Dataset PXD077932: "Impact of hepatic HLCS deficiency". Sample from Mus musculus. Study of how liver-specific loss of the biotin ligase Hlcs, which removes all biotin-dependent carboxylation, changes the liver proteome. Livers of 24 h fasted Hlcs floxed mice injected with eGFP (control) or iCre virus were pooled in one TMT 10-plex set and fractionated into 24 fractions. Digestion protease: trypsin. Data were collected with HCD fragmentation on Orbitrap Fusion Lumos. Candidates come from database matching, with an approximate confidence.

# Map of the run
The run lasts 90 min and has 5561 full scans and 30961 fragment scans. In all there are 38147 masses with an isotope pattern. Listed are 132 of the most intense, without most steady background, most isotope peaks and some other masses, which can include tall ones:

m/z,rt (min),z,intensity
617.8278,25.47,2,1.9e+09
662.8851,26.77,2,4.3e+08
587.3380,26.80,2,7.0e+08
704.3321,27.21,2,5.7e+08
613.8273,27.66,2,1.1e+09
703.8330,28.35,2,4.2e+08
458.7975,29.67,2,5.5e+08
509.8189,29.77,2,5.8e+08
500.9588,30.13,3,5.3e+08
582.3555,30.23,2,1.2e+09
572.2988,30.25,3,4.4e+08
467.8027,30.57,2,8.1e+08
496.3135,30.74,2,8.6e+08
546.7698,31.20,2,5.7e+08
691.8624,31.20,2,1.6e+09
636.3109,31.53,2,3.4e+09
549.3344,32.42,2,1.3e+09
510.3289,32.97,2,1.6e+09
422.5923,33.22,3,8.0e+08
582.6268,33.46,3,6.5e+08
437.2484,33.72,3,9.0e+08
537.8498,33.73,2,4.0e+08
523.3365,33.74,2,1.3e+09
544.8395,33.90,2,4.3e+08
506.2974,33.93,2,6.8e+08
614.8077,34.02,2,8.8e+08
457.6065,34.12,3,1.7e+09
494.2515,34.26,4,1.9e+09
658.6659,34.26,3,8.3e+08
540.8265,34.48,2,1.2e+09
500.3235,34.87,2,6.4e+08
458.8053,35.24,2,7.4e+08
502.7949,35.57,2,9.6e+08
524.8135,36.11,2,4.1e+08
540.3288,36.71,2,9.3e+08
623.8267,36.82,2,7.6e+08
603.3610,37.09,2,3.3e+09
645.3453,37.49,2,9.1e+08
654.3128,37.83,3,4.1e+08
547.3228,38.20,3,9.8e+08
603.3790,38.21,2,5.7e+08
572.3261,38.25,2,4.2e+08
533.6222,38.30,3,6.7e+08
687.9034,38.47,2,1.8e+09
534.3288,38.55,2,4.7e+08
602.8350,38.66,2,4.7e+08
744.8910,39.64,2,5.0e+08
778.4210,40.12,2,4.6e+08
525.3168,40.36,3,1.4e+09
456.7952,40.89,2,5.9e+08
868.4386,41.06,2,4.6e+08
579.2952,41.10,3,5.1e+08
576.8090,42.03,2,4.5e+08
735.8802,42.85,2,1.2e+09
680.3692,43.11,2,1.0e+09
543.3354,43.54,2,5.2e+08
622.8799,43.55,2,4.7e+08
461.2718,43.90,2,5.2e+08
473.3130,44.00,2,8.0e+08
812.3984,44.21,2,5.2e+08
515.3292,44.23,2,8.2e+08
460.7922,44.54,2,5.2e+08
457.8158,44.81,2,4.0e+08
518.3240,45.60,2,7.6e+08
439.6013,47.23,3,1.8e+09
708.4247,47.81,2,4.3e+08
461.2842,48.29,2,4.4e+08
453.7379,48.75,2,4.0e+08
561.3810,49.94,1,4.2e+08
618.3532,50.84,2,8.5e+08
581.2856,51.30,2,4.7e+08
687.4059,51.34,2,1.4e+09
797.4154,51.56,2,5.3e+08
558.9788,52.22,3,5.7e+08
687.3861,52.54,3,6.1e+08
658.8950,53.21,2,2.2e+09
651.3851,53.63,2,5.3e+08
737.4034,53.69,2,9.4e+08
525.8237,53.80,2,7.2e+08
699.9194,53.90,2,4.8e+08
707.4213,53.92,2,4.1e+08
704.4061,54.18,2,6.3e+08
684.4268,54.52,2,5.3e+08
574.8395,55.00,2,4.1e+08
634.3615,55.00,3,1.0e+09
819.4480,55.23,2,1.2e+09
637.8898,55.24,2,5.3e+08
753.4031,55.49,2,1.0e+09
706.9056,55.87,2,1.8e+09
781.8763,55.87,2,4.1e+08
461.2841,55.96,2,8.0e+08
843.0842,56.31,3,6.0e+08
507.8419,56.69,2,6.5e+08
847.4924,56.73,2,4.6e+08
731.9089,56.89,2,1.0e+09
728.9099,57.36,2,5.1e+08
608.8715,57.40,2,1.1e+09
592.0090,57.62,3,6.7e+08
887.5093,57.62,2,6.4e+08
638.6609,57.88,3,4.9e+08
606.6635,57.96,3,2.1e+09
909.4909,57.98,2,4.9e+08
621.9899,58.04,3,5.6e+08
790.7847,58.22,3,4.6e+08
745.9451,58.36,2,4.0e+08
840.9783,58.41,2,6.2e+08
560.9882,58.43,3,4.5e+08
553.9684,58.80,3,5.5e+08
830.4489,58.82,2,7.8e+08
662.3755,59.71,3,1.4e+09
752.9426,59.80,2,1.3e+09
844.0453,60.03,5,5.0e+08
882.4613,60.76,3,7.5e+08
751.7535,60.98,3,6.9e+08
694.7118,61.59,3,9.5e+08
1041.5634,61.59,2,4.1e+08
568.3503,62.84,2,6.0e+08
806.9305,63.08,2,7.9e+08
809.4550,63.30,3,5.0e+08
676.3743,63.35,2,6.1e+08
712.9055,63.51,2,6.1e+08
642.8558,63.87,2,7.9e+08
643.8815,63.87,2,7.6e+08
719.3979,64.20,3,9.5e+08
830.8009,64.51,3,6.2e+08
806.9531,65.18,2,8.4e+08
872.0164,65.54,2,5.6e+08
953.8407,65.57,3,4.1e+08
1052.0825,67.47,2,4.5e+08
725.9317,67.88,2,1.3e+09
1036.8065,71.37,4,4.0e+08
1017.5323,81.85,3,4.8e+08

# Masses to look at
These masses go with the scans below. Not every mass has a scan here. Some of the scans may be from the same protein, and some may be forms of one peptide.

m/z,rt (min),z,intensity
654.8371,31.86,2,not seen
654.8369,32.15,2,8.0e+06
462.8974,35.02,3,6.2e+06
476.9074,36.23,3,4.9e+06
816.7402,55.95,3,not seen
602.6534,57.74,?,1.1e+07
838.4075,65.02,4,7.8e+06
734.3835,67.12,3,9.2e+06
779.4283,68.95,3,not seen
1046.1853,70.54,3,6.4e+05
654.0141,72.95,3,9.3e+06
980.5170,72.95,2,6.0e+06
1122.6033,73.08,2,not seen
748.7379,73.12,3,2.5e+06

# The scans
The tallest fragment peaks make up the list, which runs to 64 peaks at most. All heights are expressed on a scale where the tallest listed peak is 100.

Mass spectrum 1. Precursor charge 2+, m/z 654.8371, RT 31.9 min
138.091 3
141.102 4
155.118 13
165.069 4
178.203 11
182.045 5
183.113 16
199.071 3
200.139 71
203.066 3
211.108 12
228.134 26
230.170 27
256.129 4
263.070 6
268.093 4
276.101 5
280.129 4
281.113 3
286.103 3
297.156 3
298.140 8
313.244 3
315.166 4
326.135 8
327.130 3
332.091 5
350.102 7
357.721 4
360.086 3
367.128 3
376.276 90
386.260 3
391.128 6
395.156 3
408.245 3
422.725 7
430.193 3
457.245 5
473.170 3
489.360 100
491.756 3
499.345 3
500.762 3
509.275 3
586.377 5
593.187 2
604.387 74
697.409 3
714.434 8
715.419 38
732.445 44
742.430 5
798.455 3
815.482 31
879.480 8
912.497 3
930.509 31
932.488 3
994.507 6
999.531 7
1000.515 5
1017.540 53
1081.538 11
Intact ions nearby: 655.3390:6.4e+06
Possible identities:
1. NLSDM(ox)QDLK(tmt)	0.99
Peak labels:
mz,ion
200.139,a2
203.066,internal SD
211.108,b2-NH3
228.134,b2
230.170,whole tag
263.070,internal DM(ox)
276.101,internal M(ox)Q
297.156,b3-H2O
298.140,b3-NH3
315.166,b3
332.091,internal SDM(ox)-H2O
350.102,internal SDM(ox)
357.721,y4-H2O 2+
376.276,y1
391.128,internal DM(ox)Q
430.193,b4
489.360,y2
586.377,y3-H2O
604.387,y3
714.434,y4-H2O
715.419,y4-NH3
732.445,y4
815.482,y5-CH4SO
879.480,y5
930.509,y6-CH4SO
994.507,y6
1017.540,y7-CH4SO
1081.538,y7

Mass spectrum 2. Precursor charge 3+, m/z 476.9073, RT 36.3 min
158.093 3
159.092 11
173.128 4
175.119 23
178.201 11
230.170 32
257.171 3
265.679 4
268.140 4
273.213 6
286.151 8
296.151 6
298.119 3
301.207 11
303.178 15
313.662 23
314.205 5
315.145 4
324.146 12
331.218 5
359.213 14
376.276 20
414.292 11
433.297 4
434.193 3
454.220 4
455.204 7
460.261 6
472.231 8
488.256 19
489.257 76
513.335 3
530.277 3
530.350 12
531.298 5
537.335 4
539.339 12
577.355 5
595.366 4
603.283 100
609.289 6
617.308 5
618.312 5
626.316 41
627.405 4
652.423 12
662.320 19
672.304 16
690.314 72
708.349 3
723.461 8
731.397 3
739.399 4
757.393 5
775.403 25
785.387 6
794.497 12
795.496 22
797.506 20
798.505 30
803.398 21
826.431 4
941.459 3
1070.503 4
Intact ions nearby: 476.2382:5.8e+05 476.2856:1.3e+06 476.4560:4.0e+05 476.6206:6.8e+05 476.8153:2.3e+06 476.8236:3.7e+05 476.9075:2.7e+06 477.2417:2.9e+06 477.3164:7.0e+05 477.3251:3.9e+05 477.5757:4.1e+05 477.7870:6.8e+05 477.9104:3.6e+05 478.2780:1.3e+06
Possible identities:
1. (tmt)-EEDSLHWQR	0.99
Peak labels:
mz,ion
158.093,y1-NH3
159.092,W immonium
175.119,y1
230.170,whole tag
286.151,y2-NH3
296.151,internal HW-CO
303.178,y2
313.662,y4 2+
315.145,internal WQ
324.146,internal HW
331.218,a1
359.213,b1
460.261,a2
472.231,y3-NH3
488.256,b2
489.257,y3
603.283,b3
609.289,y4-NH3
626.316,y4
662.320,a4
672.304,b4-H2O
690.314,b4
739.399,y5
775.403,a5
785.387,b5-H2O
803.398,b5
826.431,y6
941.459,y7
1070.503,y8

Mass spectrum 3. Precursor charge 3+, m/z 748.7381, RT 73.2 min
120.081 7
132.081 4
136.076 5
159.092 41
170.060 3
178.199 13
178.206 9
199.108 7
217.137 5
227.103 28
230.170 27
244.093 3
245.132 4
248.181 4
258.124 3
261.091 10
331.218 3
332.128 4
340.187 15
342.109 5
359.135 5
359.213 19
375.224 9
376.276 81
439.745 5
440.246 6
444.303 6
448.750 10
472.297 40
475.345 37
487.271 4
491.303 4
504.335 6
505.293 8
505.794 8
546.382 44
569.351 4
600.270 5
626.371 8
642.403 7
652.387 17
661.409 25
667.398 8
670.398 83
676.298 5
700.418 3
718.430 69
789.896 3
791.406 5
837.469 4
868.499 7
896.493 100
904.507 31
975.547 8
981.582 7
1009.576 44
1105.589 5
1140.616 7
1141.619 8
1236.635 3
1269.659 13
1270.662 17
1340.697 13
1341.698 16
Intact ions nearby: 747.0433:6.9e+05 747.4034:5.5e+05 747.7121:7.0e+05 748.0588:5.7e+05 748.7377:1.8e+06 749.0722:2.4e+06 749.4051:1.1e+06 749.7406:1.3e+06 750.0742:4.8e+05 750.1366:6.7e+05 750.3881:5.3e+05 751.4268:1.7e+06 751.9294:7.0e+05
Possible identities:
1. (tmt)-ELPTPELMEAWGDAVK(tmt)	0.99
Peak labels:
mz,ion
159.092,W immonium
199.108,internal PT
217.137,internal LM-CO
227.103,internal PE
230.170,whole tag
244.093,internal GDA
245.132,internal LM
258.124,internal AW
261.091,internal ME
331.218,a1
332.128,internal MEA
340.187,internal PEL
359.135,internal WGD
359.213,b1
376.276,y1
444.303,a2
472.297,b2
475.345,y2
546.382,y3
569.351,b3
600.270,internal PELME
642.403,a4
652.387,b4-H2O
661.409,y4
670.398,b4
700.418,y5-H2O
718.430,y5
868.499,a6
896.493,b6
904.507,y6
975.547,y7
981.582,a7
1009.576,b7
1140.616,b8
1141.619,b8 M+1
1269.659,b9
1270.662,b9 M+1
1340.697,b10
1341.698,b10 M+1

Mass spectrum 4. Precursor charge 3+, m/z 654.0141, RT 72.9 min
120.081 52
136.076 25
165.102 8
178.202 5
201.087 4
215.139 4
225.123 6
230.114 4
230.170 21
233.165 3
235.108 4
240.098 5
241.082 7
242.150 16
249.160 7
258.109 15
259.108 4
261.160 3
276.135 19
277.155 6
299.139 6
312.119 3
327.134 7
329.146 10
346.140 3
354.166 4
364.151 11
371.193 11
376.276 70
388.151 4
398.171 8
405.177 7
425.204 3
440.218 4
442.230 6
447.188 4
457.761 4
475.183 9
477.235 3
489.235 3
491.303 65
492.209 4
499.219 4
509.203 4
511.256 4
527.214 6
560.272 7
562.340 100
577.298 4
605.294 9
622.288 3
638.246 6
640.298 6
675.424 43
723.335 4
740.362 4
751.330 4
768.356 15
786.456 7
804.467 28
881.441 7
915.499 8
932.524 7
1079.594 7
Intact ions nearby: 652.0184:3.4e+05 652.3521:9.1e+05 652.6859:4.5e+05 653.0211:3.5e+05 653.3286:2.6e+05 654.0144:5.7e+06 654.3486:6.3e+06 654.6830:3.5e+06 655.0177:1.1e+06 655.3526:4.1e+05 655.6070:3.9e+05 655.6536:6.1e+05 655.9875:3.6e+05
Possible identities:
1. LQEAYYIFQELADK(tmt)	0.99
Peak labels:
mz,ion
120.081,F immonium
136.076,Y immonium
201.087,internal EA
225.123,b2-NH3
230.114,internal QE-CO
230.170,whole tag
233.165,internal IF-CO
235.108,internal AY
240.098,internal QE-H2O
242.150,b2
249.160,internal YI-CO
258.109,internal QE
261.160,internal IF
276.135,internal FQ
277.155,internal YI
299.139,internal YY-CO
327.134,internal YY
329.146,internal QEA
346.140,internal EAY-H2O
354.166,b3-NH3
364.151,internal EAY
371.193,b3
376.276,y1
398.171,internal AYY
405.177,internal FQE
425.204,b4-NH3
440.218,internal YYI
442.230,b4
457.761,y6-H2O 2+
491.303,y2
492.209,internal QEAY
511.256,internal AYYI
527.214,internal EAYY
562.340,y3
577.298,a5
605.294,b5
675.424,y4
740.362,a6
751.330,b6-NH3
768.356,b6
786.456,y5-H2O
804.467,y5
881.441,b7
915.499,y6-NH3
932.524,y6
1079.594,y7

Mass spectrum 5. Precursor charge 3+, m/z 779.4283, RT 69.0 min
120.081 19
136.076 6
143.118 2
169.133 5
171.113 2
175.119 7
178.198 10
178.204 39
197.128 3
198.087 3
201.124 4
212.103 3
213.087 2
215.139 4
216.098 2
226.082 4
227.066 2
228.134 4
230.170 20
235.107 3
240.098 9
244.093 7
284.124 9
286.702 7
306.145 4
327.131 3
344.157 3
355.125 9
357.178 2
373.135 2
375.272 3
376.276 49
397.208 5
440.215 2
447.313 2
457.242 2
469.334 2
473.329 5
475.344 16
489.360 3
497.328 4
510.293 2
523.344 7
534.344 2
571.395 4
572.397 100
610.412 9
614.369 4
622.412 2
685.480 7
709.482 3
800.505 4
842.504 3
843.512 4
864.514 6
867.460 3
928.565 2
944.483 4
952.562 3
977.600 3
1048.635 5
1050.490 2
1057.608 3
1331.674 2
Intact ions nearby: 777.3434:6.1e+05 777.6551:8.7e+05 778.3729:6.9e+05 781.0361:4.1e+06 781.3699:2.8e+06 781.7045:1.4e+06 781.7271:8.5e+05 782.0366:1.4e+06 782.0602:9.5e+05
Possible identities:
1. LTNQTLGFSFAVEQDIPVK(tmt)	0.99
Peak labels:
mz,ion
120.081,F immonium
143.118,internal LG-CO
171.113,internal LG
197.128,b2-H2O
198.087,internal TN-H2O
215.139,b2
216.098,internal TN
230.170,whole tag
235.107,internal FS
244.093,internal QD
286.702,y3 2+
306.145,internal SFA
344.157,internal TNQ
355.125,internal EQD-H2O
357.178,internal VEQ
373.135,internal EQD
376.276,y1
440.215,b4-NH3
457.242,b4
475.344,y2
572.397,y3
685.480,y4
800.505,y5
928.565,y6
944.483,b9-H2O
1057.608,y7

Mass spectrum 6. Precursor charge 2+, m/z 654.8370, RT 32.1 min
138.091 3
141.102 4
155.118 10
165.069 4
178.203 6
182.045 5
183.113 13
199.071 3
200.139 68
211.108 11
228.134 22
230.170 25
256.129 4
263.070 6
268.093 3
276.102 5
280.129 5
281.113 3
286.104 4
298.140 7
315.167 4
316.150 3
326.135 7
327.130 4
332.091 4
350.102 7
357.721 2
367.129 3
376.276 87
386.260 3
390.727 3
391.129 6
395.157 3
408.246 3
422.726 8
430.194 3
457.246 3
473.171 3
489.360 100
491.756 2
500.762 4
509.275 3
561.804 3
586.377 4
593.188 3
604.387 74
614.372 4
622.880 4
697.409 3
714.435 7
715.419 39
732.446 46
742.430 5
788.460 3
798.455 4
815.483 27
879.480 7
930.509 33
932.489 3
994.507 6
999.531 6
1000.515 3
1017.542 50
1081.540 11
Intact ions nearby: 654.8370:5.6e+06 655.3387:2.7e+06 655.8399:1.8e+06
The same precursor as scan 1 and at about the same time. The peaks in common include that scan's b4, y1, y2, y3, y4, y5, y6 and y7.
Possible identities:
1. NLSDM(ox)QDLK(tmt)	0.99
Peak labels:
mz,ion
200.139,a2
211.108,b2-NH3
228.134,b2
230.170,whole tag
263.070,internal DM(ox)
276.102,internal M(ox)Q
298.140,b3-NH3
315.167,b3
316.150,internal LSD
332.091,internal SDM(ox)-H2O
350.102,internal SDM(ox)
357.721,y4-H2O 2+
376.276,y1
391.129,internal DM(ox)Q
430.194,b4
489.360,y2
586.377,y3-H2O
604.387,y3
714.435,y4-H2O
715.419,y4-NH3
732.446,y4
815.483,y5-CH4SO
879.480,y5
930.509,y6-CH4SO
994.507,y6
1017.542,y7-CH4SO
1081.540,y7

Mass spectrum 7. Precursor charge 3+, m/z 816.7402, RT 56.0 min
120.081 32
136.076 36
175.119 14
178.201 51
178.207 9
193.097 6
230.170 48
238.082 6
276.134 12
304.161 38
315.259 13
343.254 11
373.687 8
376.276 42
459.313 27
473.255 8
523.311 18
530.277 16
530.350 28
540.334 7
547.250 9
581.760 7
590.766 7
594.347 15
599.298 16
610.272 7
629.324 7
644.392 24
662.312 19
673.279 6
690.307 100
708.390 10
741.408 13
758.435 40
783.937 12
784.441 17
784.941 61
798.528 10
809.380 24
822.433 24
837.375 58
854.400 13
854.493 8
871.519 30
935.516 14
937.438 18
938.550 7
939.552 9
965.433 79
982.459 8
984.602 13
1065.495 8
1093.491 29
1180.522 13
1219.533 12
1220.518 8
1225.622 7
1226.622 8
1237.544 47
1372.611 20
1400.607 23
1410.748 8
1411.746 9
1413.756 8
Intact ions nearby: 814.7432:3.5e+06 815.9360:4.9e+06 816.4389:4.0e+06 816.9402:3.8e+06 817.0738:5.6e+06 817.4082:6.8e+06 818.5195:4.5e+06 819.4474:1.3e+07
Possible identities:
1. (tmt)-ENGC(cam)FQQSGYLLNNAM(ox)K(tmt)	0.99
Peak labels:
mz,ion
120.081,F immonium
136.076,Y immonium
230.170,whole tag
276.134,internal FQ
376.276,y1
459.313,y2-CH4SO
473.255,b2
523.311,y2
530.277,b3
530.350,y3-CH4SO
594.347,y3
644.392,y4-CH4SO
662.312,a4
673.279,b4-NH3
690.307,b4
708.390,y4
758.435,y5-CH4SO
809.380,a5
822.433,y5
837.375,b5
871.519,y6-CH4SO
935.516,y6
937.438,a6
965.433,b6
984.602,y7-CH4SO
1065.495,a7
1093.491,b7
1180.522,b8
1219.533,b9-H2O
1220.518,b9-NH3
1237.544,b9
1372.611,a10
1400.607,b10

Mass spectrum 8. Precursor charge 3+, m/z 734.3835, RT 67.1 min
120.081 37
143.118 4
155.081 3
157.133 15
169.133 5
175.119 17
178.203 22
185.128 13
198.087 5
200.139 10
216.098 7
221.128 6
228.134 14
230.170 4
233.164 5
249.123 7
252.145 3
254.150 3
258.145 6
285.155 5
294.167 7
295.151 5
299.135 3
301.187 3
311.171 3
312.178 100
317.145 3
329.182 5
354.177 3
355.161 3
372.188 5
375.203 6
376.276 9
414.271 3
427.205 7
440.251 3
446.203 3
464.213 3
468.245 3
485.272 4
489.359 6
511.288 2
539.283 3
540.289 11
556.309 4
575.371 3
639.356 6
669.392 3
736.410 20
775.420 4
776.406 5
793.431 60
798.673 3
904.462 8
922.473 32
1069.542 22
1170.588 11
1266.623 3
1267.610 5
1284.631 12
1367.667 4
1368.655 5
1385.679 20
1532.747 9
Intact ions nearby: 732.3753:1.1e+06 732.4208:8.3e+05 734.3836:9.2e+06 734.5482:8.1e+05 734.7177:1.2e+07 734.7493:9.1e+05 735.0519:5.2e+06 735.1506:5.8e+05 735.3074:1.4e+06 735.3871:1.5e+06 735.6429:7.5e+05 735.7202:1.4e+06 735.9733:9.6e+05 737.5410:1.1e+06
Possible identities:
1. LASGINLFTNTFEGPVLDHR	0.99
Peak labels:
mz,ion
120.081,F immonium
155.081,internal GP
157.133,a2
175.119,y1
185.128,b2
198.087,internal TN-H2O
200.139,internal IN-CO
216.098,internal TN
221.128,internal FT-CO
228.134,internal IN
249.123,internal FT
254.150,b3-H2O
258.145,internal SGI
285.155,internal GIN
294.167,y2-H2O
295.151,y2-NH3
299.135,internal TNT-H2O
301.187,a4
311.171,b4-H2O
312.178,y2
317.145,internal TNT
329.182,b4
372.188,internal SGIN
375.203,internal NLF
427.205,y3
464.213,internal FTNT
539.283,b6-NH3
540.289,y4
556.309,b6
639.356,y5
669.392,b7
736.410,y6
775.420,y7-H2O
776.406,y7-NH3
793.431,y7
904.462,y8-H2O
922.473,y8
1069.542,y9
1170.588,y10
1266.623,y11-H2O
1267.610,y11-NH3
1284.631,y11
1367.667,y12-H2O
1368.655,y12-NH3
1385.679,y12
1532.747,y13

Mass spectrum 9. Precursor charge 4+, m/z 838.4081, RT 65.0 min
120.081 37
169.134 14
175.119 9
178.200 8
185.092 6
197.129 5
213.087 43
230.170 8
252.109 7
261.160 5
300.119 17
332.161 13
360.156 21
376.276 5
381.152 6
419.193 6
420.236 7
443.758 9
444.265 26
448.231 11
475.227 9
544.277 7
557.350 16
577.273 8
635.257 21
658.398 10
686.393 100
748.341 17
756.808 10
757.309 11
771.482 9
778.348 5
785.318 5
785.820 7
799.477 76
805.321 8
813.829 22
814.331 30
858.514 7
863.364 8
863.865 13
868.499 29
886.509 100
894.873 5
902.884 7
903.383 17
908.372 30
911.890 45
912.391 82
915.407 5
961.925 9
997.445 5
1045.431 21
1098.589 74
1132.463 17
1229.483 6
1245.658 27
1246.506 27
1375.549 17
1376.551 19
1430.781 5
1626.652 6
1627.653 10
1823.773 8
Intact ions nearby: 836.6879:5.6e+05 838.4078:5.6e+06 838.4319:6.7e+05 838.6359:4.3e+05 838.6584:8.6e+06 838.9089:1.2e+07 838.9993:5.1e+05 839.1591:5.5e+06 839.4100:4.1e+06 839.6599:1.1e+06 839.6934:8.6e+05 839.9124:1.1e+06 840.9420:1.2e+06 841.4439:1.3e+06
Possible identities:
1. (tmt)-VDLEISPDFLAVPVGGHENSHC(cam)IC(cam)GNER	0.99
Peak labels:
mz,ion
120.081,F immonium
169.134,internal VP-CO
175.119,y1
185.092,internal SP
197.129,internal VP
213.087,internal PD
230.170,whole tag
252.109,internal GGH
261.160,internal FL
300.119,internal SPD
360.156,internal PDF
381.152,internal HEN
444.265,b2
448.231,internal PVGGH
475.227,y4
544.277,internal PDFLA
557.350,b3
577.273,internal PVGGHE
635.257,y5
658.398,a4
686.393,b4
748.341,y6
756.808,y12 2+
757.309,y12 2+ M+1
771.482,a5
785.318,y13 2+
785.820,y13 2+ M+1
799.477,b5
805.321,y14-NH3 2+
813.829,y14 2+
814.331,y14 2+ M+1
858.514,a6
863.364,y15 2+
863.865,y15 2+ M+1
868.499,b6-H2O
886.509,b6
902.884,y16-H2O 2+
903.383,y16-NH3 2+
908.372,y7
911.890,y16 2+
912.391,y16 2+ M+1
1045.431,y8
1098.589,b8
1132.463,y9
1229.483,y10-NH3
1245.658,b9
1246.506,y10
1375.549,y11
1376.551,y11 M+1
1626.652,y14
1627.653,y14 M+1

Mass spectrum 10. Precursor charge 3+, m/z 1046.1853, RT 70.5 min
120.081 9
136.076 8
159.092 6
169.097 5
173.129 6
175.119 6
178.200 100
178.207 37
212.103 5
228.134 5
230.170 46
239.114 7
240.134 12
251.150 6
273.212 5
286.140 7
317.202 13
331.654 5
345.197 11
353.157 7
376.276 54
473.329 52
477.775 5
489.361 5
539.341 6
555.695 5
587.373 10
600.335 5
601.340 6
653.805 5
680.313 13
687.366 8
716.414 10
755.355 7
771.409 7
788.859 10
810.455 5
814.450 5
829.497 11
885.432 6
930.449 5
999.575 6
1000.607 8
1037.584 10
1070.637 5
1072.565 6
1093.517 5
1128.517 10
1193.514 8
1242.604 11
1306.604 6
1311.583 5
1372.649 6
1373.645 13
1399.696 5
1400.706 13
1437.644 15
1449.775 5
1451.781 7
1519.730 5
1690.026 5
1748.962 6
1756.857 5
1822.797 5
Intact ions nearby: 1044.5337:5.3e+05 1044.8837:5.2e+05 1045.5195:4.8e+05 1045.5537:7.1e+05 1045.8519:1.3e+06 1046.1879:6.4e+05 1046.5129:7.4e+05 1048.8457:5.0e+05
Possible identities: no peptide assigned

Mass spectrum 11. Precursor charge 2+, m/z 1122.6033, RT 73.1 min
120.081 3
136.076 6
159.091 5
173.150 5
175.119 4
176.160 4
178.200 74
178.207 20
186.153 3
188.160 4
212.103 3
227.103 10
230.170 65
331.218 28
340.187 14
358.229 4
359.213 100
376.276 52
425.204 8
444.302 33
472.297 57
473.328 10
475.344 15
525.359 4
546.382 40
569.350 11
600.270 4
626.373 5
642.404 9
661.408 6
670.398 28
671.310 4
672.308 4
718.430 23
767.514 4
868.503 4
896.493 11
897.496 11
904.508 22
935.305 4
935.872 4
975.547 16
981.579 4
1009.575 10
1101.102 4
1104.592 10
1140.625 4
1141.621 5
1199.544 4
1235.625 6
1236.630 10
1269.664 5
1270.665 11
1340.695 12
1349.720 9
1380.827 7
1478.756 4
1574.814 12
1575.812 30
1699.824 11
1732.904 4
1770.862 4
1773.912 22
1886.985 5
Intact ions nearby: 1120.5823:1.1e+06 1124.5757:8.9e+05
Same neutral mass as scan 3, at another charge and at about the same time. The peaks in common include scan 3's b10, y1, y2, y3, y4, y5, y6 and y7.
Possible identities:
1. (tmt)-ELPTPELMEAWGDAVK(tmt)	0.99
Peak labels:
mz,ion
159.091,W immonium
227.103,internal PE
230.170,whole tag
331.218,a1
340.187,internal PEL
359.213,b1
376.276,y1
425.204,internal PTPE
444.302,a2
472.297,b2
475.344,y2
546.382,y3
569.350,b3
600.270,internal PELME
642.404,a4
661.408,y4
670.398,b4
671.310,internal PELMEA
718.430,y5
868.503,a6
896.493,b6
897.496,b6 M+1
904.508,y6
975.547,y7
981.579,a7
1009.575,b7
1104.592,y8
1140.625,b8
1141.621,b8 M+1
1235.625,y9
1269.664,b9
1340.695,b10
1574.814,y12

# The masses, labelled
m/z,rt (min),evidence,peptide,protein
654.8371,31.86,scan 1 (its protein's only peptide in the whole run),NLSDM(ox)QDLK(tmt),Abca6 (rests on one peptide)
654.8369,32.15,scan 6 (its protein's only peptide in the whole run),NLSDM(ox)QDLK(tmt),Abca6 (rests on one peptide)
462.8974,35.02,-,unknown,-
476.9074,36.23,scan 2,(tmt)-EEDSLHWQR,Pzp
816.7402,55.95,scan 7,(tmt)-ENGC(cam)FQQSGYLLNNAM(ox)K(tmt),Pzp
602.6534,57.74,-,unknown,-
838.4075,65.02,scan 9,(tmt)-VDLEISPDFLAVPVGGHENSHC(cam)IC(cam)GNER,Pzp
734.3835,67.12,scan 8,LASGINLFTNTFEGPVLDHR,C8b
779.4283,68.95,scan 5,LTNQTLGFSFAVEQDIPVK(tmt),Pzp
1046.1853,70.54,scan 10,unknown,-
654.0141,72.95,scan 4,LQEAYYIFQELADK(tmt),Cope
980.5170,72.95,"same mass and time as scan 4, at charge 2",LQEAYYIFQELADK(tmt),Cope
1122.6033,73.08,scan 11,(tmt)-ELPTPELMEAWGDAVK(tmt),C8b
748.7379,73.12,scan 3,(tmt)-ELPTPELMEAWGDAVK(tmt),C8b

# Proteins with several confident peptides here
- Scans 2, 5, 7 and 9: 4 peptides of Pregnancy zone protein (Pzp, Q61838). These scans cover residues 838-865, 1089-1105, 1189-1197 and 1441-1459 of its 1495 residues.
- Scans 3, 8 and 11: 2 peptides of Complement component C8 beta chain (C8b, Q8BH35). These scans cover residues 174-193 and 441-456 of its 589 residues.